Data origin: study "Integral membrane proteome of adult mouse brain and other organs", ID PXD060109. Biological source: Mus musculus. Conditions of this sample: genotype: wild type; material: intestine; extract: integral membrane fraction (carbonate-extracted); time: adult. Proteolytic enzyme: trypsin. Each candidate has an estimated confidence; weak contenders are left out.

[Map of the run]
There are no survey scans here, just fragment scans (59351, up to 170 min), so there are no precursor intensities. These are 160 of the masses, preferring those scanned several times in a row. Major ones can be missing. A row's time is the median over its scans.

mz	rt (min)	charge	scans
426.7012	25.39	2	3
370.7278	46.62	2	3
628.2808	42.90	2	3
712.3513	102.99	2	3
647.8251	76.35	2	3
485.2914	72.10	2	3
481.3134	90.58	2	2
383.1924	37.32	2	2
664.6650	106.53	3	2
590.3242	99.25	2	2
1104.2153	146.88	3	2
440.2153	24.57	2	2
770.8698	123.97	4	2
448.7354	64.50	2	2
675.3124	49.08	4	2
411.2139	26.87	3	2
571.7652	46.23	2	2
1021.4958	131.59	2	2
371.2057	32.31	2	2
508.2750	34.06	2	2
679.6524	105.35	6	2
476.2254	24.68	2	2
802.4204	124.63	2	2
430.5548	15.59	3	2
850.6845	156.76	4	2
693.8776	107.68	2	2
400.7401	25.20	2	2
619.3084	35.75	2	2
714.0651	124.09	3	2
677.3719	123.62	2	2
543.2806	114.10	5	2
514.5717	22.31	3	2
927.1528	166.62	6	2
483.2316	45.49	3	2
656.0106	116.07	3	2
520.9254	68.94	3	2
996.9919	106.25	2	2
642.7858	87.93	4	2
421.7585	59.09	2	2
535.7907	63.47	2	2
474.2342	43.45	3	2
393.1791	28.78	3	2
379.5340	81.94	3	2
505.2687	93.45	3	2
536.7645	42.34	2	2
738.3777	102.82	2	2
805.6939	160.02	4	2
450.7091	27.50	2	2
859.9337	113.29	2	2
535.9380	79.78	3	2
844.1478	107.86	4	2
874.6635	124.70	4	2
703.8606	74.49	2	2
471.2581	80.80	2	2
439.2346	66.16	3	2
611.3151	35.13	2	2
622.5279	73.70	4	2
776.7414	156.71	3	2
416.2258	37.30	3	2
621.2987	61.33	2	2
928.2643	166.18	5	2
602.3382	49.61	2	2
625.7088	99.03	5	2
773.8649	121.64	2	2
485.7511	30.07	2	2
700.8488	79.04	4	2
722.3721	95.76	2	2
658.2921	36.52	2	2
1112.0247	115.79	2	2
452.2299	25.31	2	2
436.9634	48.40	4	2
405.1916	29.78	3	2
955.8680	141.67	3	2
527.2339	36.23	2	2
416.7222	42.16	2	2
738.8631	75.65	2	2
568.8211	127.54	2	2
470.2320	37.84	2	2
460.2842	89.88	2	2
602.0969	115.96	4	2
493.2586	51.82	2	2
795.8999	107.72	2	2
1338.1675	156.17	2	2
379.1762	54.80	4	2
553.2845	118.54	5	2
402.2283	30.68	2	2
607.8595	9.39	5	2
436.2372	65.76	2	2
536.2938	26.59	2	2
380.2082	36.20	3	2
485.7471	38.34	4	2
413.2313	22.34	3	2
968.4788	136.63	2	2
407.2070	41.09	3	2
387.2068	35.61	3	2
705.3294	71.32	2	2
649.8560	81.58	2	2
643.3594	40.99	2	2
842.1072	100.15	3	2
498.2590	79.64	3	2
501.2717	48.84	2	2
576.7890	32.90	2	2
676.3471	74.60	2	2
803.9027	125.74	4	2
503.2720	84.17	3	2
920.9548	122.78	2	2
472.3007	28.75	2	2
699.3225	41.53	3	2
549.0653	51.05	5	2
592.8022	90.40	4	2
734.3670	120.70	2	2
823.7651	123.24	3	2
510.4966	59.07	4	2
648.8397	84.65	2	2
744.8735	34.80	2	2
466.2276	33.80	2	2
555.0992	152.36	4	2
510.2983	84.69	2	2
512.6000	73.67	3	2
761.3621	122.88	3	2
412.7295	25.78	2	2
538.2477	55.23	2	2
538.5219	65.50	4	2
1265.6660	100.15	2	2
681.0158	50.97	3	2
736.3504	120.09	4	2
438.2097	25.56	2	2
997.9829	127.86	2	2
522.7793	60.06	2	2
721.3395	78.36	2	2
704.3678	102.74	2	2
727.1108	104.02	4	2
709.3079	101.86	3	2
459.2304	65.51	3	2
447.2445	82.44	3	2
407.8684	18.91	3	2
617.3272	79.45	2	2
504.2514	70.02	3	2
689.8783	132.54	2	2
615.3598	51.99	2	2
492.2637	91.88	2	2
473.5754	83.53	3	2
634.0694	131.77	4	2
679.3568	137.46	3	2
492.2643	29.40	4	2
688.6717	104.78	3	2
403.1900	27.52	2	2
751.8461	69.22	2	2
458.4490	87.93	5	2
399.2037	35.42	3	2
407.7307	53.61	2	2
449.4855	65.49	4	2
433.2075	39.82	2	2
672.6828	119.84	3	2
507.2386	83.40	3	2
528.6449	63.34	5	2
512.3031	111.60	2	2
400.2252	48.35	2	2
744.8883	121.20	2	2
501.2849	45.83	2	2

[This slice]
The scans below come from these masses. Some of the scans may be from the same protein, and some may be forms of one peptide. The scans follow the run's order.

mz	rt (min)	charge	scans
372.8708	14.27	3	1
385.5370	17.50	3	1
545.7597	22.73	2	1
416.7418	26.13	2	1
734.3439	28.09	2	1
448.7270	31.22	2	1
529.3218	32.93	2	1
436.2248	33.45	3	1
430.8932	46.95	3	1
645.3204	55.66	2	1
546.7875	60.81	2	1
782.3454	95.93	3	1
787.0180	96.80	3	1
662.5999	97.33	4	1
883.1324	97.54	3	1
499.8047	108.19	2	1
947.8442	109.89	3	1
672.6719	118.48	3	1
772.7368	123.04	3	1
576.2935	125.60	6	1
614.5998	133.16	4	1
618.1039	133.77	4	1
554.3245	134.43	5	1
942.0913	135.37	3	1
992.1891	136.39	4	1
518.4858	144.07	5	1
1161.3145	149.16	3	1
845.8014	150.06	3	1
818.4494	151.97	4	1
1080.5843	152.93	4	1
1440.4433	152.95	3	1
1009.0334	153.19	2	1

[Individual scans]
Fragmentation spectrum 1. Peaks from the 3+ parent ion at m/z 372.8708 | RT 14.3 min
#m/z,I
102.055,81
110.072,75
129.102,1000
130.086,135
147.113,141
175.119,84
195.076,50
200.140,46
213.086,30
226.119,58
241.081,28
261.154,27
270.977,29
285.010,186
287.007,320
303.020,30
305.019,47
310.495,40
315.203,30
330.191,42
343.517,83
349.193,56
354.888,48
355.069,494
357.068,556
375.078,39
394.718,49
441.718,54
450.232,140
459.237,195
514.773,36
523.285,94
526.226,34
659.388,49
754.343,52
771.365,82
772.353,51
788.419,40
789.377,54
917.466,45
Likeliest peptide: AKEEERLNK, almost certain, 99%
Source protein: Very-long-chain (3R)-3-hydroxyacyl-CoA dehydratase 3 (Hacd3, Q8K2C9)
Peak annotations:
- imm. E, 102.055
- y(1)-18, 129.102
- y(1)-17, 130.086
- y(1), 147.113
- b(2), 200.140
- y(2), 261.154
- y(5)^2+, 330.191
- y(8)^3+, 349.193
- y(6)^2+, 394.718
- y(7)-18^2+, 450.232
- y(7)^2+, 459.237
- y(8)-17^2+, 514.773
- y(8)^2+, 523.285
- y(5), 659.388
- y(6), 788.419
- y(7), 917.466

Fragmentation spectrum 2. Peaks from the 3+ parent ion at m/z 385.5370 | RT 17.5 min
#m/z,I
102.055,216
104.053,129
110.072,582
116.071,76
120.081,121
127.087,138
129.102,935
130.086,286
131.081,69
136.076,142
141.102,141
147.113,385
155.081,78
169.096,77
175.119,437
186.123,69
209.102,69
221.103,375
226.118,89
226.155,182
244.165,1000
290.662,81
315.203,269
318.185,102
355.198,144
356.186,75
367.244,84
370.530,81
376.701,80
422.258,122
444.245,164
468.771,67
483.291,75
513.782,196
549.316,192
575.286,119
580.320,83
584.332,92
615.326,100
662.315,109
Likeliest peptide: VK[Carbamidomethyl]HASMAEPK, less likely, 30%; else VKH[Carbamidomethyl]ASMAEPK, less likely, 25%; else [Carbamidomethyl]-VKHASMAEPK, less likely, 15%
Localization is not certain.
Source protein: Beta-2-microglobulin (B2m, P01887), if the peptide is right
Peak annotations, taking the likeliest candidate:
- imm. E, 102.055
- imm. M, 104.053
- imm. H, 110.072
- y(1)-18, 129.102
- y(1)-17, 130.086
- y(1), 147.113
- internal HA, 209.102
- y(2)-18, 226.155
- y(2), 244.165
- b(5)^2+, 290.662
- y(3)-18, 355.198
- b(6)^2+, 356.186
- y(4), 444.245
- y(5), 575.286
- b(5), 580.320
- y(6), 662.315

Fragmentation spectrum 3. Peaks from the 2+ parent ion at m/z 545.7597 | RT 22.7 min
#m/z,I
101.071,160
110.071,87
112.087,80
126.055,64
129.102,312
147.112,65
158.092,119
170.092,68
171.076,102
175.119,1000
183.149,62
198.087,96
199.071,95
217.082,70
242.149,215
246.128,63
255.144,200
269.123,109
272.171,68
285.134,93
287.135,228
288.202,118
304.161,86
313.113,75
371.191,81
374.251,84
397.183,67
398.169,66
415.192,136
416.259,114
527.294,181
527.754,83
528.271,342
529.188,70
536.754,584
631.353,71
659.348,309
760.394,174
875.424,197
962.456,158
Likeliest peptide: QSDTDQQIR, almost certain, 99%
Source protein: AP1AR (Ap1ar, E9PYF7)
Peak annotations:
- a(1), 101.071
- imm. R-17, 112.087
- y(1)-17, 158.092
- y(1), 175.119
- b(2)-18, 198.087
- b(2)-17, 199.071
- internal DT, 217.082
- internal QI, 242.149
- y(2), 288.202
- b(3)-18, 313.113
- y(3), 416.259
- y(4)-17, 527.294
- b(5)-18, 529.188
- p-18^2+, 536.754
- y(5), 659.348
- y(6), 760.394
- y(7), 875.424
- y(8), 962.456

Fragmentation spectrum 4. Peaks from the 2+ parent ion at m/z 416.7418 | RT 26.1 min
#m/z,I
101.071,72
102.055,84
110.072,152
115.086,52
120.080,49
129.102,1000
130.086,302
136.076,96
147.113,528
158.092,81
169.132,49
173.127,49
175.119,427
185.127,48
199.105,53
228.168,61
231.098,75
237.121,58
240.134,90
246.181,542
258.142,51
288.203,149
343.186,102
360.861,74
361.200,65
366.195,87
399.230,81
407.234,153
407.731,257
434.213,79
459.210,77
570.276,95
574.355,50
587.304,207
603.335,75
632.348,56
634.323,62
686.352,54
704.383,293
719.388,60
Likeliest peptide: KTELDVK, almost certain, 99%
Source protein: BAR/IMD domain-containing adapter protein 2-like 1 (Baiap2l1, Q9DBJ3)
Peak annotations:
- imm. E, 102.055
- y(1)-18, 129.102
- y(1)-17, 130.086
- y(1), 147.113
- y(2)-18, 228.168
- y(2), 246.181
- internal TELD, 459.210
- b(5)-17, 570.276
- b(5), 587.304
- y(5), 603.335
- y(6), 704.383

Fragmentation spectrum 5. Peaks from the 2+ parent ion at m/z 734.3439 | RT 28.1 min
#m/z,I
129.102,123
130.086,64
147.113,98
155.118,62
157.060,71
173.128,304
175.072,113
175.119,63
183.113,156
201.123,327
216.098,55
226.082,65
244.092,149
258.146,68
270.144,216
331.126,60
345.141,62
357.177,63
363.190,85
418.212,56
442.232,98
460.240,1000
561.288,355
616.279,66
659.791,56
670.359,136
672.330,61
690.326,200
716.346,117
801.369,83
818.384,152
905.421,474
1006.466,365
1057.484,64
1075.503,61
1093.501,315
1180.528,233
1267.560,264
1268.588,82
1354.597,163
Likeliest peptide: LSSSSTSQETPSEK, almost certain, 99%
Source protein: Protein FAM210A (Fam210a, Q8BGY7)
Peak annotations:
- y(1)-18, 129.102
- y(1)-17, 130.086
- y(1), 147.113
- internal SS-18, 157.060
- a(2), 173.128
- internal SS, 175.072
- b(2)-18, 183.113
- b(2), 201.123
- internal SQ, 216.098
- y(2)-18, 258.146
- b(3)-18, 270.144
- internal SQE, 345.141
- b(4)-18, 357.177
- y(3), 363.190
- y(4)-18, 442.232
- y(4), 460.240
- y(5), 561.288
- y(6), 690.326
- y(7)-17, 801.369
- y(7), 818.384
- y(8), 905.421
- y(9), 1006.466
- y(10)-18, 1075.503
- y(10), 1093.501
- y(11), 1180.528
- y(12), 1267.560
- y(13), 1354.597

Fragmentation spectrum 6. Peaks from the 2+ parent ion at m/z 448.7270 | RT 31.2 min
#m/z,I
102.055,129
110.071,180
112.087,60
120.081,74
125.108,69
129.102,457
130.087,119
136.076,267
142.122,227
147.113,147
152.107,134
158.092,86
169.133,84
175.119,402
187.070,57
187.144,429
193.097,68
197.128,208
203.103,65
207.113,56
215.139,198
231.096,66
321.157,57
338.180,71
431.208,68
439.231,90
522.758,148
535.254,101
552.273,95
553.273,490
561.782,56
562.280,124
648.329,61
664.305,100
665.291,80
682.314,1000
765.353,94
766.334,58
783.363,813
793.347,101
Likeliest peptide: LTENTYR, almost certain, 99%
Source protein: BAR/IMD domain-containing adapter protein 2-like 1 (Baiap2l1, Q9DBJ3)
Peak annotations:
- imm. E, 102.055
- imm. R-17, 112.087
- imm. Y, 136.076
- y(1)-17, 158.092
- y(1), 175.119
- a(2), 187.144
- b(2)-18, 197.128
- internal TE-28, 203.103
- b(2), 215.139
- internal TE, 231.096
- y(2)-17, 321.157
- y(2), 338.180
- y(3), 439.231
- y(4), 553.273
- y(5)-18, 664.305
- y(5)-17, 665.291
- y(5), 682.314
- y(6)-18, 765.353
- y(6)-17, 766.334
- y(6), 783.363

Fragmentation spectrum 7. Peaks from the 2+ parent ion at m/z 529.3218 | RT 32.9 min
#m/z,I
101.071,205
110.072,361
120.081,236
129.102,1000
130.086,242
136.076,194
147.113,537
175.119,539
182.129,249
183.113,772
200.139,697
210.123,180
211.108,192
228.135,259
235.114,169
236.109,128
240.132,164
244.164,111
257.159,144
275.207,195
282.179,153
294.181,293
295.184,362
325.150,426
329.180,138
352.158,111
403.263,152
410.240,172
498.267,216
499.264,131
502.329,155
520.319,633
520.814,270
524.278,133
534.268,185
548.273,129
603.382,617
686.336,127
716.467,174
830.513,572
Likeliest peptide: QVNITVQKK, almost certain, 99%
Source protein: Very-long-chain (3R)-3-hydroxyacyl-CoA dehydratase 3 (Hacd3, Q8K2C9)
Peak annotations:
- a(1), 101.071
- y(1)-18, 129.102
- y(1)-17, 130.086
- y(1), 147.113
- a(2), 200.139
- b(2)-18, 210.123
- b(2)-17, 211.108
- b(2), 228.135
- internal QK, 257.159
- y(2), 275.207
- b(3)-17, 325.150
- internal NIT, 329.180
- y(3), 403.263
- y(4), 502.329
- p-18^2+, 520.319
- p-17^2+, 520.814
- y(5), 603.382
- y(6), 716.467
- y(7), 830.513

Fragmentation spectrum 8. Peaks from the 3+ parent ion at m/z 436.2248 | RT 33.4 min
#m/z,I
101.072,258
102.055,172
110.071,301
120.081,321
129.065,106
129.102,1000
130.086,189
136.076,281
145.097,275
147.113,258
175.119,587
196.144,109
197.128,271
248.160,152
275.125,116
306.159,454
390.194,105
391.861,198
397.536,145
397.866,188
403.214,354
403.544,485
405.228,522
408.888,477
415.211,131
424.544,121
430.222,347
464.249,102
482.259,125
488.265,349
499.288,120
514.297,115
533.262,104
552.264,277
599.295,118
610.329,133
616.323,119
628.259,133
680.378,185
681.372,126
Likeliest peptide: QLKEQQM[Oxidation]VMR, almost certain, 99%
Source protein: Protein transport protein Sec61 subunit alpha isoform 1 (Sec61a1, P61620) (or a close relative)
Peak annotations:
- a(1), 101.072
- imm. E, 102.055
- y(1), 175.119
- y(2), 306.159
- y(3), 405.228
- p-18^3+, 430.222
- b(4)-17, 482.259
- y(4)-64, 488.265
- b(4), 499.288
- y(8)^2+, 533.262
- y(4), 552.264
- y(5)-64, 616.323

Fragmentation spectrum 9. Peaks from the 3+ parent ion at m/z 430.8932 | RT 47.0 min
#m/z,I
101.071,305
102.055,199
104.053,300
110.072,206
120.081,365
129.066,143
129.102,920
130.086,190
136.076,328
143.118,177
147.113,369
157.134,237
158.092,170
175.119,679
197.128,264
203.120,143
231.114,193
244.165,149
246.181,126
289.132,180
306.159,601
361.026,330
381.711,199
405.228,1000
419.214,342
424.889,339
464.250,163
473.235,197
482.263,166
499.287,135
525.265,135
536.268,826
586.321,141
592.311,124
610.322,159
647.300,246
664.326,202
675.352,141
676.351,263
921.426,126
Relative to scan 8, the neutral mass is about 15.99 Da lighter. The peaks in common include scan 8's b(4), y(1), y(2) and y(3). Moved by the same mass, divided by the ion's charge: scan 8's y(4) to 536.268, y(8)^2+ to 525.265.
Likeliest peptide: QLKEQQMVMR, almost certain, 99%
Source protein: Protein transport protein Sec61 subunit alpha isoform 1 (Sec61a1, P61620) (or a close relative)
Peak annotations:
- a(1), 101.071
- imm. E, 102.055
- imm. M, 104.053
- y(1)-17, 158.092
- y(1), 175.119
- y(3)^2+, 203.120
- internal MV, 231.114
- y(2)-17, 289.132
- y(2), 306.159
- y(3), 405.228
- p-18^3+, 424.889
- b(4)-17, 482.263
- b(4), 499.287
- y(8)^2+, 525.265
- y(4), 536.268
- b(5)-17, 610.322
- y(5)-17, 647.300
- y(5), 664.326
- y(7), 921.426

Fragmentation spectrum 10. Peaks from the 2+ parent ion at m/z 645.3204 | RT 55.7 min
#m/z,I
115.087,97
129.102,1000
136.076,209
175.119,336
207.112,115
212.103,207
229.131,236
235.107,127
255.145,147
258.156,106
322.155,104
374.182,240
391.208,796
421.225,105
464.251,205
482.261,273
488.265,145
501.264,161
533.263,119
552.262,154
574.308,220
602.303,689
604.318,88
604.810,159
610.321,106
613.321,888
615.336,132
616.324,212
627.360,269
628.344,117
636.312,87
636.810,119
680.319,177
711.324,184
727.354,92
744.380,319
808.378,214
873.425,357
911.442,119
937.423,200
Compared with scan 8, this peptide measures about 17.03 Da lighter. Shared peaks include that scan's y(1), y(4) and y(8)^2+. Shifted by that mass: scan 8's b(4) to 482.261.
Likeliest peptide: [Gln->pyro-Glu]-QLKEQQMVM[Oxidation]R, almost certain, 99%
Source protein: Protein transport protein Sec61 subunit alpha isoform 1 (Sec61a1, P61620) (or a close relative)
Peak annotations:
- y(1), 175.119
- b(2)-18, 207.112
- y(2)-64, 258.156
- y(2), 322.155
- y(3), 421.225
- b(4)-18, 464.251
- b(4), 482.261
- y(4)-64, 488.265
- y(8)-64^2+, 501.264
- y(8)^2+, 533.263
- y(4), 552.262
- b(5), 610.321
- p-64^2+, 613.321
- y(5)-64, 616.324
- p-18^2+, 636.312
- p-17^2+, 636.810
- y(5), 680.319
- y(6)-64, 744.380
- y(6), 808.378
- y(7)-64, 873.425
- y(7), 937.423

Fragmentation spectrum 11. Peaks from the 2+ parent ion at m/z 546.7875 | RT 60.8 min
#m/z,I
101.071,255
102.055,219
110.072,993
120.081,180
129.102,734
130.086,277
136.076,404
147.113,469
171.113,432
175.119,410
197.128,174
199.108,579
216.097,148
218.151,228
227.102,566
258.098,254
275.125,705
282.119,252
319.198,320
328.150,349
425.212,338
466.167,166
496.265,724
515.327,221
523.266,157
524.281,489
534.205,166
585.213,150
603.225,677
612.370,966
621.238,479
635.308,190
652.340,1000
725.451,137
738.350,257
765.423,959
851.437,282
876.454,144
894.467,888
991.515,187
Likeliest peptide: TPQ[Deamidated]IQVYSR, almost certain, 99%
Source protein: Beta-2-microglobulin (B2m, P01887)
Peak annotations:
- imm. Q, 101.071
- imm. Y, 136.076
- a(2), 171.113
- y(1), 175.119
- b(2), 199.108
- internal PQ[Deamidated], 227.102
- b(3), 328.150
- y(3), 425.212
- y(8)^2+, 496.265
- y(4), 524.281
- y(5)-17, 635.308
- y(5), 652.340
- y(6), 765.423
- y(7)-18, 876.454
- y(7), 894.467
- y(8), 991.515

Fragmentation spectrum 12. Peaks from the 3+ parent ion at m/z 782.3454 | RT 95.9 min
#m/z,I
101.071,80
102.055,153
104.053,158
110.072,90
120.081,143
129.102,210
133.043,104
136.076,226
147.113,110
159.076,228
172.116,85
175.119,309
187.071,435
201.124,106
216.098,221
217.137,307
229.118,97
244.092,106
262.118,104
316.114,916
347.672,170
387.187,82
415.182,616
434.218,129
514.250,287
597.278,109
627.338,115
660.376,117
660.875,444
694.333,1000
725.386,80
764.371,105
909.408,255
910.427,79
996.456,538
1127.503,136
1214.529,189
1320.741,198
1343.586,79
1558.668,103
Likeliest peptide: DAEVVLC[Carbamidomethyl]GGTESMSQSPYC[Carbamidomethyl]VR, almost certain, 99%
Source protein: 3-ketoacyl-CoA thiolase, mitochondrial (Acaa2, Q8BWT1)
Peak annotations:
- imm. Q, 101.071
- imm. E, 102.055
- imm. M, 104.053
- imm. C(cam), 133.043
- imm. Y, 136.076
- a(2), 159.076
- y(1), 175.119
- b(2), 187.071
- internal EV-28, 201.124
- internal SQ, 216.098
- internal EV, 229.118
- b(3), 316.114
- y(5)^2+, 347.672
- a(4), 387.187
- b(4), 415.182
- y(3), 434.218
- b(5), 514.250
- y(4), 597.278
- b(6), 627.338
- y(5), 694.333
- y(8), 996.456
- y(9), 1127.503
- y(10), 1214.529
- y(14), 1558.668

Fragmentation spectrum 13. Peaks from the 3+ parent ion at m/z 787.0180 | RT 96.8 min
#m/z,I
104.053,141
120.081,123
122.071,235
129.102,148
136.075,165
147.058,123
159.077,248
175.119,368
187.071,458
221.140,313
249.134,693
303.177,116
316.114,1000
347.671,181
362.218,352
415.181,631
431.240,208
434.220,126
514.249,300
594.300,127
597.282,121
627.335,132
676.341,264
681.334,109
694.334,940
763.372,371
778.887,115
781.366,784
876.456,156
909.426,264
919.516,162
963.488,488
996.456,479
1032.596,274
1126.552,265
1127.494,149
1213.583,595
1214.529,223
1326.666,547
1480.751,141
Likeliest peptide: not identified

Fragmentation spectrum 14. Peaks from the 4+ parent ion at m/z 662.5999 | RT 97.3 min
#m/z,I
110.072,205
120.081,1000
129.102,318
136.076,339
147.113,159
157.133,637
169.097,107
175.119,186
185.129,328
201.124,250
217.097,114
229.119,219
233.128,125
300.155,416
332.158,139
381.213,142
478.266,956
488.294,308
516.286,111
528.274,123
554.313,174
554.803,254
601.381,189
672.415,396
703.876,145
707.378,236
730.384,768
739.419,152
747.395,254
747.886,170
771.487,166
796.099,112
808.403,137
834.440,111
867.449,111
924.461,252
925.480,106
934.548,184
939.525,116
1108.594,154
Likeliest peptide: ALDLDPSKTNVSGGAIALGHPLGGSGSR, highly likely, 90%
Source protein: 3-ketoacyl-CoA thiolase, mitochondrial (Acaa2, Q8BWT1)
Peak annotations:
- imm. H, 110.072
- a(2), 157.133
- y(1), 175.119
- b(2), 185.129
- internal LD-28, 201.124
- internal LD, 229.119
- b(3), 300.155
- b(5), 528.274
- y(12)^2+, 554.803
- y(16)^2+, 703.876
- y(23)^3+, 707.378
- y(8), 730.384
- y(17)^2+, 747.395
- b(26)^3+, 796.099
- y(9), 867.449
- y(10), 924.461
- y(12), 1108.594

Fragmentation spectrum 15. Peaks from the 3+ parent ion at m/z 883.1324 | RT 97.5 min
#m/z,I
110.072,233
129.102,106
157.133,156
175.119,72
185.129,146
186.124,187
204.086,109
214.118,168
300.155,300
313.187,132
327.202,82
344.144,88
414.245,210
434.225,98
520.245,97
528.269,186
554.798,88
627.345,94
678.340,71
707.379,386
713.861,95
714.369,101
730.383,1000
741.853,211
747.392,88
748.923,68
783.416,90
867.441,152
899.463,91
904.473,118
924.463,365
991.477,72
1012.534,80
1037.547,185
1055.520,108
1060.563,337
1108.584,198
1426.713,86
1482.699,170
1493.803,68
The same neutral mass as scan 14, at another charge and at about the same time. The peaks in common include that scan's b(5), y(1), y(8), y(9), y(10), y(12), y(12)^2+ and y(17)^2+.
Likeliest peptide: ALDLDPSKTNVSGGAIALGHPLGGSGSR, almost certain, 99%
Source protein: 3-ketoacyl-CoA thiolase, mitochondrial (Acaa2, Q8BWT1)
Peak annotations:
- imm. H, 110.072
- a(2), 157.133
- y(1), 175.119
- b(2), 185.129
- internal NV-28, 186.124
- internal NV, 214.118
- b(3), 300.155
- internal PSK, 313.187
- internal DLD, 344.144
- y(9)^2+, 434.225
- y(6), 520.245
- b(5), 528.269
- y(12)^2+, 554.798
- internal PSKTNV, 627.345
- b(14)^2+, 678.340
- b(15)^2+, 713.861
- b(15)^2+ iso1, 714.369
- y(8), 730.383
- y(17)^2+, 747.392
- y(25)^3+, 783.416
- y(9), 867.441
- y(20)^2+, 904.473
- y(10), 924.463
- y(11), 1037.547
- y(23)^2+, 1060.563
- y(12), 1108.584
- b(15), 1426.713

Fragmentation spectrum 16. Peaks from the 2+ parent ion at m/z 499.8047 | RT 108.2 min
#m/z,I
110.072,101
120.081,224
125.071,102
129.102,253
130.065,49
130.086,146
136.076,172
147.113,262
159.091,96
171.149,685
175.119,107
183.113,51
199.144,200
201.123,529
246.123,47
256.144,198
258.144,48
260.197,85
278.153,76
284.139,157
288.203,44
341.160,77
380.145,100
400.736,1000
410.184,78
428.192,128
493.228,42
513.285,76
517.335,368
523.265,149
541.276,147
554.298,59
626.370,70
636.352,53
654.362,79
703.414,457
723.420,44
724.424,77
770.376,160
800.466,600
Likeliest peptide: VVPWGSILK, almost certain, 99%
Source protein: Sialin (Slc17a5, Q8BN82)
Peak annotations:
- y(1)-18, 129.102
- y(1)-17, 130.086
- y(1), 147.113
- imm. W, 159.091
- a(2), 171.149
- internal SI-18, 183.113
- b(2), 199.144
- internal SI, 201.123
- internal PW-28, 256.144
- internal GSI, 258.144
- y(2), 260.197
- internal PW, 284.139
- internal PWG, 341.160
- y(7)^2+, 400.736
- internal PWGS, 428.192
- y(5), 517.335
- internal PWGSI, 541.276
- internal PWGSIL, 654.362
- y(6), 703.414
- y(7), 800.466

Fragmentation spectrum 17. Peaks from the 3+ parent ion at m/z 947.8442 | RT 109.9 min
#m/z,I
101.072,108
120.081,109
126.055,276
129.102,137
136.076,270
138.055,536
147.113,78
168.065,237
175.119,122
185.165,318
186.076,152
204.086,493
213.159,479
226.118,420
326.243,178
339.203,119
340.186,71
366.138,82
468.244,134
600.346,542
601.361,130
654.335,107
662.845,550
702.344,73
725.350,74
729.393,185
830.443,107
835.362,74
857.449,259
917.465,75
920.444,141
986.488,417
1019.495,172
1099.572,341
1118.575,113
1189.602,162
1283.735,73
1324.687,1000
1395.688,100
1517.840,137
Likeliest peptide: IVIFQSKPEIQYAPQLEQEPTNLR, highly likely, 90%
Source protein: Transmembrane protein 59 (Tmem59, Q9QY73)
Peak annotations:
- imm. Q, 101.072
- imm. F, 120.081
- imm. Y, 136.076
- y(1), 175.119
- a(2), 185.165
- b(2), 213.159
- internal PQ, 226.118
- b(3), 326.243
- internal PQL, 339.203
- internal PEI, 340.186
- internal PEIQ, 468.244
- y(5), 600.346
- y(11)-17^2+, 654.335
- y(11)^2+, 662.845
- internal PEIQYA, 702.344
- internal PQLEQE, 725.350
- y(6), 729.393
- y(7), 857.449
- y(8), 986.488
- y(9), 1099.572
- b(11), 1283.735
- y(11), 1324.687
- b(13), 1517.840

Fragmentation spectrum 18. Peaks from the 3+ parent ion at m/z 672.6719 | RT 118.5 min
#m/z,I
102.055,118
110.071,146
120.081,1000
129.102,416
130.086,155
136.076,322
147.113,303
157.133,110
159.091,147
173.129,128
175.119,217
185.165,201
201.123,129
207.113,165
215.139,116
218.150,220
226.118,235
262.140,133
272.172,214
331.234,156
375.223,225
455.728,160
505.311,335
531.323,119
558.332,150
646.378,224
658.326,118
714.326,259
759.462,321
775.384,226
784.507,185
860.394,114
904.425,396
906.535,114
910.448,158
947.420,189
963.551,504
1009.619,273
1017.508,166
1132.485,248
Likeliest peptide: SPLSAEELTAIEDEGVLDK, highly likely, 90%
Source protein: Smoothelin (Smtn, Q921U8)
Peak annotations:
- imm. E, 102.055
- y(1)-18, 129.102
- y(1)-17, 130.086
- y(1), 147.113
- y(2), 262.140
- y(3), 375.223
- b(7), 714.326
- y(7), 775.384
- y(8), 904.425
- b(9)-18, 910.448
- y(9), 1017.508
Probable second peptide in the scan: FSM[Oxidation]GFIDSIIAK/2 at m/z 672.85, with y(2) 218.150, y(3) 331.234, y(6) 646.378, y(7) 759.462, y(8) 906.535, y(9) 963.551

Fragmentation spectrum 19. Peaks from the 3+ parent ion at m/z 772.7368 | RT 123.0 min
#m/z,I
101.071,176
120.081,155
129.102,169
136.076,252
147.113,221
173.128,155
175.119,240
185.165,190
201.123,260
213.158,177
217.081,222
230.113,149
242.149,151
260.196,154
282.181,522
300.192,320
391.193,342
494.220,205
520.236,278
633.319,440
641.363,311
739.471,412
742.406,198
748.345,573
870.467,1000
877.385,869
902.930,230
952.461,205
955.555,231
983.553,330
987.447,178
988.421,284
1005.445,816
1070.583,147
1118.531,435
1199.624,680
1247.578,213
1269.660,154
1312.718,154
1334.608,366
Likeliest peptide: LSVLVDEYQMDFHPSPVVLK, highly likely, 90%
Source protein: Mitofusin-2 (Mfn2, Q80U63)
Peak annotations:
- imm. Q, 101.071
- imm. F, 120.081
- y(1)-18, 129.102
- imm. Y, 136.076
- y(1), 147.113
- a(2), 173.128
- b(2), 201.123
- y(2), 260.196
- b(3)-18, 282.181
- b(3), 300.192
- y(7), 739.471
- y(15)^2+, 902.930
- y(16)^2+, 952.461
- y(11), 1269.660
Probable second peptide in the scan: IRELETQISELQEDLESER/3 at m/z 773.06, with y(1) 175.119, y(3) 391.193, y(4) 520.236, y(5) 633.319, b(5) 641.363, b(6) 742.406, y(6) 748.345, b(7) 870.467, y(7) 877.385, b(8) 983.553, y(8) 1005.445, b(9) 1070.583, y(9) 1118.531, b(10) 1199.624, y(10) 1247.578, y(11) 1334.608

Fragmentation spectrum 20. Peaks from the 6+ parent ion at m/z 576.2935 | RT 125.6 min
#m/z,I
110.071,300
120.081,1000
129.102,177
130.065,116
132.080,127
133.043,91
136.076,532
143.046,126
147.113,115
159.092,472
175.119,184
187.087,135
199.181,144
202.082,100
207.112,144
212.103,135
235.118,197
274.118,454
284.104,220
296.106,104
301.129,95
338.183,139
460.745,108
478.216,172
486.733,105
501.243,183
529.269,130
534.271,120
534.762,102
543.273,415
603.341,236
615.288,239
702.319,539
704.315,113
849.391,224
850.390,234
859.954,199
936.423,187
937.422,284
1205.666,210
Likeliest peptide: HPPEN[Deamidated]GKPNILNC[Carbamidomethyl]YVTQFHPPHIEIQMLK, about even, 50%; else HPPENGKPN[Deamidated]ILNC[Carbamidomethyl]YVTQFHPPHIEIQMLK, less likely, 5%
Localization is not certain.
Source protein: Beta-2-microglobulin (B2m, P01887), if the peptide is right
Peak annotations, taking the likeliest candidate:
- imm. H, 110.071
- imm. F, 120.081
- y(1)-18, 129.102
- imm. C(cam), 133.043
- imm. Y, 136.076
- y(1), 147.113
- internal PN, 212.103
- b(2), 235.118
- b(9)-17^2+, 478.216
- b(9)^2+, 486.733
- b(10)-18^2+, 534.271
- b(10)-17^2+, 534.762
- b(10)^2+, 543.273
- y(10)^2+, 603.341
- y(14)^2+, 859.954
- y(10), 1205.666

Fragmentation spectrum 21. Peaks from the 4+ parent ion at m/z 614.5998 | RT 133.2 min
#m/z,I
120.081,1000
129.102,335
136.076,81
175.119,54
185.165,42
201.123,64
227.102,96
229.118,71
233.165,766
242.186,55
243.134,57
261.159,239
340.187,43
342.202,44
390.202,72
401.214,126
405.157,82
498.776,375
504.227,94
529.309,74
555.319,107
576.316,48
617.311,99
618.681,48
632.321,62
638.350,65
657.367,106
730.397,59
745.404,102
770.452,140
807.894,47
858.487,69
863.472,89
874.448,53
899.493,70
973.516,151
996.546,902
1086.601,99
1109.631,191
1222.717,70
Likeliest peptide: FLEVIKPFC[Carbamidomethyl]VILPEIQKPER, almost certain, 99%
Source protein: Protein transport protein Sec61 subunit alpha isoform 1 (Sec61a1, P61620)
Peak annotations:
- imm. F, 120.081
- y(1), 175.119
- internal EV-28, 201.123
- internal PE, 227.102
- internal EV, 229.118
- a(2), 233.165
- internal IK, 242.186
- internal LE, 243.134
- b(2), 261.159
- internal LPE, 340.187
- internal LEV, 342.202
- b(3), 390.202
- y(3), 401.214
- internal PFC[Carbamidomethyl], 405.157
- y(8)^2+, 498.776
- internal PFC[Carbamidomethyl]V, 504.227
- y(4), 529.309
- y(9)^2+, 555.319
- internal PFC[Carbamidomethyl]VI, 617.311
- y(15)^3+, 618.681
- y(5), 657.367
- internal PFC[Carbamidomethyl]VIL, 730.397
- y(6), 770.452
- y(14)^2+, 863.472
- y(7), 899.493
- y(8), 996.546
- y(9), 1109.631
- y(10), 1222.717

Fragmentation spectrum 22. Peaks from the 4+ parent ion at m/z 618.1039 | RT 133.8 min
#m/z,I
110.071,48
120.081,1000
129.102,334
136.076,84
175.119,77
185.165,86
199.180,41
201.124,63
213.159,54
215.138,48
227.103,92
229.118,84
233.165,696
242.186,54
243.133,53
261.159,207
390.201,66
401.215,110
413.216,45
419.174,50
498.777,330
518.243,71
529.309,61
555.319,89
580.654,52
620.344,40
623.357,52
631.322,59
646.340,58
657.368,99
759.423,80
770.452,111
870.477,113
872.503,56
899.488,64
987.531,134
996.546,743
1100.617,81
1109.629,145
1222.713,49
Relative to scan 21, the neutral mass is about 14.02 Da heavier. The peaks in common include scan 21's y(5), y(6), y(7), y(8), y(8)^2+, y(9), y(9)^2+ and y(10). Moved by the same mass, divided by the ion's charge: that scan's y(14)^2+ to 870.477, y(15)^3+ to 623.357.
Likeliest peptide: FLEVIKPFC[Propionamide]VILPEIQKPER, more likely than not, 70%
Source protein: Protein transport protein Sec61 subunit alpha isoform 1 (Sec61a1, P61620), if the peptide is right
Peak annotations:
- imm. F, 120.081
- y(1), 175.119
- internal VI-28, 185.165
- internal EV-28, 201.124
- internal VI, 213.159
- internal LE-28, 215.138
- internal PE, 227.103
- internal EV, 229.118
- a(2), 233.165
- internal IK, 242.186
- internal LE, 243.133
- b(2), 261.159
- b(3), 390.201
- y(3), 401.215
- internal PFC[Propionamide], 419.174
- y(8)^2+, 498.777
- internal PFC[Propionamide]V, 518.243
- y(4), 529.309
- y(9)^2+, 555.319
- y(14)^3+, 580.654
- y(15)^3+, 623.357
- internal PFC[Propionamide]VI, 631.322
- y(5), 657.368
- y(6), 770.452
- y(14)^2+, 870.477
- y(7), 899.488
- y(8), 996.546
- y(9), 1109.629
- y(10), 1222.713

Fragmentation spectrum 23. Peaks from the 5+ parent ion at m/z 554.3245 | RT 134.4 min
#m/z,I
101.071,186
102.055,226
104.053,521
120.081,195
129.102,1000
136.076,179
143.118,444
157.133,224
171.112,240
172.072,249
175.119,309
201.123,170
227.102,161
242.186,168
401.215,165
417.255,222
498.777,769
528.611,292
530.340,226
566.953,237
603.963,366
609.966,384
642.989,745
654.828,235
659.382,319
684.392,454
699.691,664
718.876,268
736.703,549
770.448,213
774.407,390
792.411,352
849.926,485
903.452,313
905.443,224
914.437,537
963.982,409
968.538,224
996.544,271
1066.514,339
Compared with scan 21, the neutral mass is about 312.22 Da heavier. Shared peaks include that scan's y(1), y(3), y(6), y(8) and y(8)^2+.
Likeliest peptide: AIKFLEVIKPFC[Carbamidomethyl]VILPEIQKPER, about even, 60%
Source protein: Protein transport protein Sec61 subunit alpha isoform 1 (Sec61a1, P61620), if the peptide is right
Peak annotations:
- imm. Q, 101.071
- imm. E, 102.055
- imm. F, 120.081
- a(2), 157.133
- y(1), 175.119
- y(3), 401.215
- y(8)^2+, 498.777
- y(6), 770.448
- y(8), 996.544

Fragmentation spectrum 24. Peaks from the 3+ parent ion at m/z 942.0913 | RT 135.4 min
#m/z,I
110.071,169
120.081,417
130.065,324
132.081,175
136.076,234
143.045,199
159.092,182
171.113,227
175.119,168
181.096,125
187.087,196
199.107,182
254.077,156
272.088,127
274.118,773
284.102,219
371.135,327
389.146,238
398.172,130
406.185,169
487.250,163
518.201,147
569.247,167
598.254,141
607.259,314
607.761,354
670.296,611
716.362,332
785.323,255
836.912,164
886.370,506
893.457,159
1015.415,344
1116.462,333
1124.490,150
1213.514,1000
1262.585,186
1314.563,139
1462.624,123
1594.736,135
Likeliest peptide: DWSFYILAHTEFTPTETDTYAC[Carbamidomethyl]R, almost certain, 99%
Source protein: Beta-2-microglobulin (B2m, P01887)
Peak annotations:
- imm. H, 110.071
- imm. F, 120.081
- imm. Y, 136.076
- imm. W, 159.092
- internal TP-28, 171.113
- y(1), 175.119
- internal TP-18, 181.096
- internal TP, 199.107
- a(2), 274.118
- b(2)-18, 284.102
- b(3)-18, 371.135
- b(3), 389.146
- internal SFY, 398.172
- y(3), 406.185
- b(4)-18, 518.201
- y(4), 569.247
- y(10)-18^2+, 598.254
- y(10)^2+, 607.259
- y(10)^2+ iso1, 607.761
- y(5), 670.296
- y(6), 785.323
- y(7), 886.370
- y(8), 1015.415
- y(9), 1116.462
- y(10), 1213.514
- y(11), 1314.563

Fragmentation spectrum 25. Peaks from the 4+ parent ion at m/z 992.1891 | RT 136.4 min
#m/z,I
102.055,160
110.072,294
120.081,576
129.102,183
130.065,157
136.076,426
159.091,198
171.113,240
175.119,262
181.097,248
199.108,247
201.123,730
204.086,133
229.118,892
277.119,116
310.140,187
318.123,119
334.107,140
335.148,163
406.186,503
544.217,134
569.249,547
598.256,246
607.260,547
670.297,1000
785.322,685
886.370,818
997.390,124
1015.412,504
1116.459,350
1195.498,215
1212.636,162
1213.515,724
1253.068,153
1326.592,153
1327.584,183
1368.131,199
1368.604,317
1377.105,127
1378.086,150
Against scan 24, the neutral mass is about 1141.48 Da heavier. The peaks in common include scan 24's y(4), y(5), y(6), y(7), y(8), y(9), y(10) and y(10)^2+.
Likeliest peptide: VEMSDMSFSKDWSFYILAHTEFTPTETDTYAC[Carbamidomethyl]R, highly likely, 90%
Source protein: Beta-2-microglobulin (B2m, P01887)
Peak annotations:
- imm. E, 102.055
- imm. H, 110.072
- imm. F, 120.081
- imm. Y, 136.076
- imm. W, 159.091
- internal TP-28, 171.113
- y(1), 175.119
- internal TP-18, 181.097
- internal TP, 199.108
- a(2), 201.123
- b(2), 229.118
- internal EF, 277.119
- y(2)-17, 318.123
- internal MSD, 334.107
- y(2), 335.148
- y(3), 406.186
- y(4), 569.249
- y(10)-18^2+, 598.256
- y(10)^2+, 607.260
- y(5), 670.297
- y(6), 785.322
- y(7), 886.370
- y(8), 1015.412
- y(9), 1116.459
- y(10)-18, 1195.498
- y(10), 1213.515
- b(21)^2+, 1253.068
- b(22)^2+, 1326.592
- b(23)-17^2+, 1368.604
- b(23)^2+, 1377.105

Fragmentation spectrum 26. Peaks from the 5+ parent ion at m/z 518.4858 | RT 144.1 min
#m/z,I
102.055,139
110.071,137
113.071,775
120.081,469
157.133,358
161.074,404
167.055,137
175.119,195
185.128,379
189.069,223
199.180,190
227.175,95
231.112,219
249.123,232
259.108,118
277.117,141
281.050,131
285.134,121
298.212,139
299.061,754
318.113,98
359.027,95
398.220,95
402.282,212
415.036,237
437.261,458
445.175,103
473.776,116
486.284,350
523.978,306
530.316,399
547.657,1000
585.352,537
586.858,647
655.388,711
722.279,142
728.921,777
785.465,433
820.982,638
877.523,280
Likeliest peptide: GMEFEGAIIALFHLLATRTDKVR, almost certain, 99%
Source protein: Protein transport protein Sec61 subunit alpha isoform 1 (Sec61a1, P61620)
Peak annotations:
- imm. E, 102.055
- imm. H, 110.071
- imm. F, 120.081
- internal AI-28, 157.133
- a(2), 161.074
- y(1), 175.119
- internal AI, 185.128
- b(2), 189.069
- internal II-28, 199.180
- internal II, 227.175
- internal EF-28, 249.123
- internal EF-18, 259.108
- internal EF, 277.117
- internal FH, 285.134
- internal AII, 298.212
- b(3), 318.113
- internal LFH, 398.220
- y(3), 402.282
- y(11)^3+, 437.261
- y(8)^2+, 473.776
- y(12)^3+, 486.284
- y(13)^3+, 523.978
- y(9)^2+, 530.316
- y(14)^3+, 547.657
- y(15)^3+, 585.352
- y(10)^2+, 586.858
- y(11)^2+, 655.388
- b(7), 722.279
- y(12)^2+, 728.921
- y(13)^2+, 785.465
- y(14)^2+, 820.982
- y(15)^2+, 877.523

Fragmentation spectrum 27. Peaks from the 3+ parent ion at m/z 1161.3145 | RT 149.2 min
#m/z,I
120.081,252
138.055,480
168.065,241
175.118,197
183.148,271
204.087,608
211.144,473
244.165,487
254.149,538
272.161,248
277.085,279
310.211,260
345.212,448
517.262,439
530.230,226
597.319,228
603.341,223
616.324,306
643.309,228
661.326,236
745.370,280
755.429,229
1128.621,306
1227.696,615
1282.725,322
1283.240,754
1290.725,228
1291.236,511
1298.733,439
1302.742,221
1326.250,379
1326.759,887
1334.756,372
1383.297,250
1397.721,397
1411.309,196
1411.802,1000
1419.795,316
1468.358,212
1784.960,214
Likeliest peptide: GTLM[Oxidation]ELGISPIVTSGLIMQLLAGAKIIEVGDTPK, highly likely, 90%
Source protein: Protein transport protein Sec61 subunit alpha isoform 1 (Sec61a1, P61620) (or a close relative)
Peak annotations:
- internal PI-28, 183.148
- internal PI, 211.144
- y(2), 244.165
- b(3)-18, 254.149
- b(3), 272.161
- internal M[Oxidation]E, 277.085
- internal PIV, 310.211
- y(3), 345.212
- y(5), 517.262
- b(5)-18, 530.230
- b(6)-64, 597.319
- y(6), 616.324
- b(6)-18, 643.309
- b(6), 661.326
- y(7), 745.370
- y(12), 1227.696
- y(25)^2+, 1282.725
- y(13), 1298.733
- y(26)^2+, 1326.250
- y(26)^2+ iso1, 1326.759
- b(14)-18, 1397.721
- y(28)^2+, 1411.309
- y(14), 1411.802

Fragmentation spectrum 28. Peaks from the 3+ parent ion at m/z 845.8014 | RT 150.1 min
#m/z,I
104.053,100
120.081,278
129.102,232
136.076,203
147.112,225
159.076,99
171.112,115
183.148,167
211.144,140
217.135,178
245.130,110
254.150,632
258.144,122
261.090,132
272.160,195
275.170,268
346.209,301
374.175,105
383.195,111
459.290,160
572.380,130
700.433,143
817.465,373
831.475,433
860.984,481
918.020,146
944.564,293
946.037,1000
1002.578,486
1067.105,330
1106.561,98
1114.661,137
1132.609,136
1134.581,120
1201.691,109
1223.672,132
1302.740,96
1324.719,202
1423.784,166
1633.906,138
Likeliest peptide: unidentified

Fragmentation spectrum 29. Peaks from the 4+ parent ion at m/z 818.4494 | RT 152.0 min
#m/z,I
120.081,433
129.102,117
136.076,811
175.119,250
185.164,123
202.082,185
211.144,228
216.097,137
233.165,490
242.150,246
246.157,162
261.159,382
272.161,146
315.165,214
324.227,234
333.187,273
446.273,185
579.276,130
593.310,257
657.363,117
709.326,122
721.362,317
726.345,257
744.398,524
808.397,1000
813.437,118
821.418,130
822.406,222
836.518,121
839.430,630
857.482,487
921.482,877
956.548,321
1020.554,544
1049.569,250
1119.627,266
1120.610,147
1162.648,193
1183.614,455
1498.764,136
Likeliest peptide: LFYTSNIPIILQSALVSNLYVISQM[Oxidation]LSAR, almost certain, 99%
Source protein: Protein transport protein Sec61 subunit alpha isoform 1 (Sec61a1, P61620)
Peak annotations:
- imm. F, 120.081
- imm. Y, 136.076
- y(1), 175.119
- internal SN, 202.082
- internal IP, 211.144
- internal QS, 216.097
- a(2), 233.165
- internal LQ, 242.150
- y(2), 246.157
- b(2), 261.159
- internal SAL, 272.161
- internal SNI, 315.165
- internal IPI, 324.227
- y(3), 333.187
- y(4), 446.273
- y(5), 593.310
- y(6)-64, 657.363
- b(6)-17, 709.326
- y(6), 721.362
- b(6), 726.345
- y(7)-64, 744.398
- y(7), 808.397
- b(7)-18, 821.418
- b(7)-17, 822.406
- b(7), 839.430
- y(8)-64, 857.482
- y(8), 921.482
- y(9)-64, 956.548
- y(9), 1020.554
- b(9), 1049.569
- b(10), 1162.648
- y(10), 1183.614

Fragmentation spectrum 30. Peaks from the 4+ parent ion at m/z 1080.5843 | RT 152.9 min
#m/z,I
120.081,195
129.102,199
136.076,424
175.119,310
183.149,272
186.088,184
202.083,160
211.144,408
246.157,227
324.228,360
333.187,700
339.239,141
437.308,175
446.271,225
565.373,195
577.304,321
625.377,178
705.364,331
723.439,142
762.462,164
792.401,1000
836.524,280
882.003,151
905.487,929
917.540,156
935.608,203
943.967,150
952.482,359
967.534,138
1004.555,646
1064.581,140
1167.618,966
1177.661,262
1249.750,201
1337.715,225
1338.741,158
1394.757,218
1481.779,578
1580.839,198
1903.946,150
Relative to scan 29, the neutral mass is about 1048.54 Da heavier. Recurring here: that scan's y(1), y(2), y(3) and y(4).
Likeliest peptide: GQYNTYPIKLFYTSNIPIILQSALVSNLYVISQMLSAR, highly likely, 90%
Source protein: Protein transport protein Sec61 subunit alpha isoform 1 (Sec61a1, P61620)
Peak annotations:
- imm. F, 120.081
- imm. Y, 136.076
- y(1), 175.119
- internal PI-28, 183.149
- b(2), 186.088
- internal SN, 202.083
- internal PI, 211.144
- y(2), 246.157
- internal IPI, 324.228
- y(3), 333.187
- internal PIK, 339.239
- y(4), 446.271
- internal PIILQ, 565.373
- y(5), 577.304
- y(6), 705.364
- y(7), 792.401
- y(8), 905.487
- b(16)-17^2+, 943.967
- b(16)^2+, 952.482
- y(9), 1004.555
- y(10), 1167.618
- y(12), 1394.757
- y(13), 1481.779
- y(14), 1580.839
- b(16), 1903.946

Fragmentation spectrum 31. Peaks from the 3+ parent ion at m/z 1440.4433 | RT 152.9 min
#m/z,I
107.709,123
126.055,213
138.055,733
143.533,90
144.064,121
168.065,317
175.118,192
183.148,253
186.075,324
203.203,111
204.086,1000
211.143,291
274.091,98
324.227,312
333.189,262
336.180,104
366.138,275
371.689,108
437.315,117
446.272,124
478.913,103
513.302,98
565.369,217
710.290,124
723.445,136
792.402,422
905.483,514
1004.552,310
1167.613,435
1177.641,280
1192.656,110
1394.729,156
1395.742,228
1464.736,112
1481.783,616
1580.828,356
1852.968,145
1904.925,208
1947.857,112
Same neutral mass as scan 30, in a different charge state and at about the same time. Recurring here: that scan's y(4), y(7), y(8), y(9), y(10), y(12), y(13) and y(14).
Likeliest peptide: GQYNTYPIKLFYTSNIPIILQSALVSNLYVISQMLSAR, highly likely, 90%
Source protein: Protein transport protein Sec61 subunit alpha isoform 1 (Sec61a1, P61620)
Peak annotations:
- y(1), 175.118
- internal IPI, 324.227
- y(3), 333.189
- y(4), 446.272
- internal PIILQ, 565.369
- y(7), 792.402
- y(8), 905.483
- y(9), 1004.552
- y(10), 1167.613
- y(12), 1394.729
- y(12) iso1, 1395.742
- y(13)-17, 1464.736
- y(13), 1481.783
- y(14), 1580.828

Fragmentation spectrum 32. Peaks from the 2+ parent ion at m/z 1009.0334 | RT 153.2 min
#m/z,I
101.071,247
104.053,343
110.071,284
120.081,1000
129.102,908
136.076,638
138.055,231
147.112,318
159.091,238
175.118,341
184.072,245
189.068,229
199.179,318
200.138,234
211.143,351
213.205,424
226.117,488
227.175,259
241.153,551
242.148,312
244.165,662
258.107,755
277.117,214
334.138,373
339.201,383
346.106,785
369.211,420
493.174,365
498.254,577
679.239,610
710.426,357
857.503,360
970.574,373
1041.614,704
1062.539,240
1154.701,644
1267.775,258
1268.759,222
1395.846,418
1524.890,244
Likeliest peptide: [Formyl]-GMEFEGAIIALFHLLATR, more likely than not, 80%
Source protein: Protein transport protein Sec61 subunit alpha isoform 1 (Sec61a1, P61620), if the peptide is right
Peak annotations:
- imm. M, 104.053
- imm. H, 110.071
- imm. F, 120.081
- y(1), 175.118
- a(2), 189.068
- internal II-28, 199.179
- internal II, 227.175
- internal GAI, 242.148
- internal EGA, 258.107
- internal EF, 277.117
- internal FEG, 334.138
- b(3), 346.106
- b(4), 493.174
- b(6), 679.239
- y(6), 710.426
- y(7), 857.503
- y(8), 970.574
- y(9), 1041.614
- y(10), 1154.701
- y(11), 1267.775
- y(13), 1395.846
- y(14), 1524.890

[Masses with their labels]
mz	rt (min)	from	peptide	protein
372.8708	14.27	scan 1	AKEEERLNK	Hacd3
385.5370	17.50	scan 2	VK[Carbamidomethyl]HASMAEPK (only a guess)	B2m, if the peptide is right
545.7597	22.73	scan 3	QSDTDQQIR	Ap1ar
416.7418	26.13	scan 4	KTELDVK	Baiap2l1
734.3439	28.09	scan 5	LSSSSTSQETPSEK	Fam210a
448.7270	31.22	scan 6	LTENTYR	Baiap2l1
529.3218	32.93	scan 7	QVNITVQKK	Hacd3
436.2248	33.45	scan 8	QLKEQQM[Oxidation]VMR	Sec61a1 (or a close relative)
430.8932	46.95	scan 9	QLKEQQMVMR	Sec61a1 (or a close relative)
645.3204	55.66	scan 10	[Gln->pyro-Glu]-QLKEQQMVM[Oxidation]R	Sec61a1 (or a close relative)
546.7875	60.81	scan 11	TPQ[Deamidated]IQVYSR	B2m
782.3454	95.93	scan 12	DAEVVLC[Carbamidomethyl]GGTESMSQSPYC[Carbamidomethyl]VR	Acaa2
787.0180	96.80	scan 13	no label	-
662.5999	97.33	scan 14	ALDLDPSKTNVSGGAIALGHPLGGSGSR	Acaa2
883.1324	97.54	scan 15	ALDLDPSKTNVSGGAIALGHPLGGSGSR	Acaa2
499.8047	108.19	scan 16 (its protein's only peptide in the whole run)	VVPWGSILK	Slc17a5 (rests on one peptide)
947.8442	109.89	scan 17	IVIFQSKPEIQYAPQLEQEPTNLR	Tmem59
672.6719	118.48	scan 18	SPLSAEELTAIEDEGVLDK	Smtn
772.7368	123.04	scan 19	LSVLVDEYQMDFHPSPVVLK	Mfn2
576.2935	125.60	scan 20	HPPEN[Deamidated]GKPNILNC[Carbamidomethyl]YVTQFHPPHIEIQMLK (uncertain)	B2m, if the peptide is right
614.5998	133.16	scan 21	FLEVIKPFC[Carbamidomethyl]VILPEIQKPER	Sec61a1
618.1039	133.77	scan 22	FLEVIKPFC[Propionamide]VILPEIQKPER (uncertain)	Sec61a1, if the peptide is right
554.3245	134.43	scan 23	AIKFLEVIKPFC[Carbamidomethyl]VILPEIQKPER (uncertain)	Sec61a1, if the peptide is right
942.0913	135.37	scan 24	DWSFYILAHTEFTPTETDTYAC[Carbamidomethyl]R	B2m
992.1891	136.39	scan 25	VEMSDMSFSKDWSFYILAHTEFTPTETDTYAC[Carbamidomethyl]R	B2m
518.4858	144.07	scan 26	GMEFEGAIIALFHLLATRTDKVR	Sec61a1
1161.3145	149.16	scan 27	GTLM[Oxidation]ELGISPIVTSGLIMQLLAGAKIIEVGDTPK	Sec61a1 (or a close relative)
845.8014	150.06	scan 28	no label	-
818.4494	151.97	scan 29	LFYTSNIPIILQSALVSNLYVISQM[Oxidation]LSAR	Sec61a1
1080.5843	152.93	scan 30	GQYNTYPIKLFYTSNIPIILQSALVSNLYVISQMLSAR	Sec61a1
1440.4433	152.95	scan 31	GQYNTYPIKLFYTSNIPIILQSALVSNLYVISQMLSAR	Sec61a1
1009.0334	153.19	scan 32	[Formyl]-GMEFEGAIIALFHLLATR (uncertain)	Sec61a1, if the peptide is right

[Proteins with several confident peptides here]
- Scans 1 and 7: 2 peptides of Very-long-chain (3R)-3-hydroxyacyl-CoA dehydratase 3 (Hacd3, Q8K2C9). These scans cover residues 77-85 and 122-130 of its 362 residues.
- Scans 4 and 6: 2 peptides of BAR/IMD domain-containing adapter protein 2-like 1 (Baiap2l1, Q9DBJ3). These scans cover residues 11-17 and 107-113 of its 514 residues.
- Scans 8, 9, 10, 21, 26, 27, 29, 30 and 31: 6 peptides of Protein transport protein Sec61 subunit alpha isoform 1 (Sec61a1, P61620). These scans cover residues 5-24, 74-107, 206-228, 274-311 and 393-402 of its 476 residues. 2 of the peptides could also come from a close relative. Scans 22, 23 and 32 may belong here too.
- Scans 11, 24 and 25: 3 peptides of Beta-2-microglobulin (B2m, P01887). These scans cover residues 24-32 and 69-101 of its 119 residues. Scans 2 and 20 may belong here too.
- Scans 12, 14 and 15: 2 peptides of 3-ketoacyl-CoA thiolase, mitochondrial (Acaa2, Q8BWT1). These scans cover residues 110-130 and 333-360 of its 397 residues.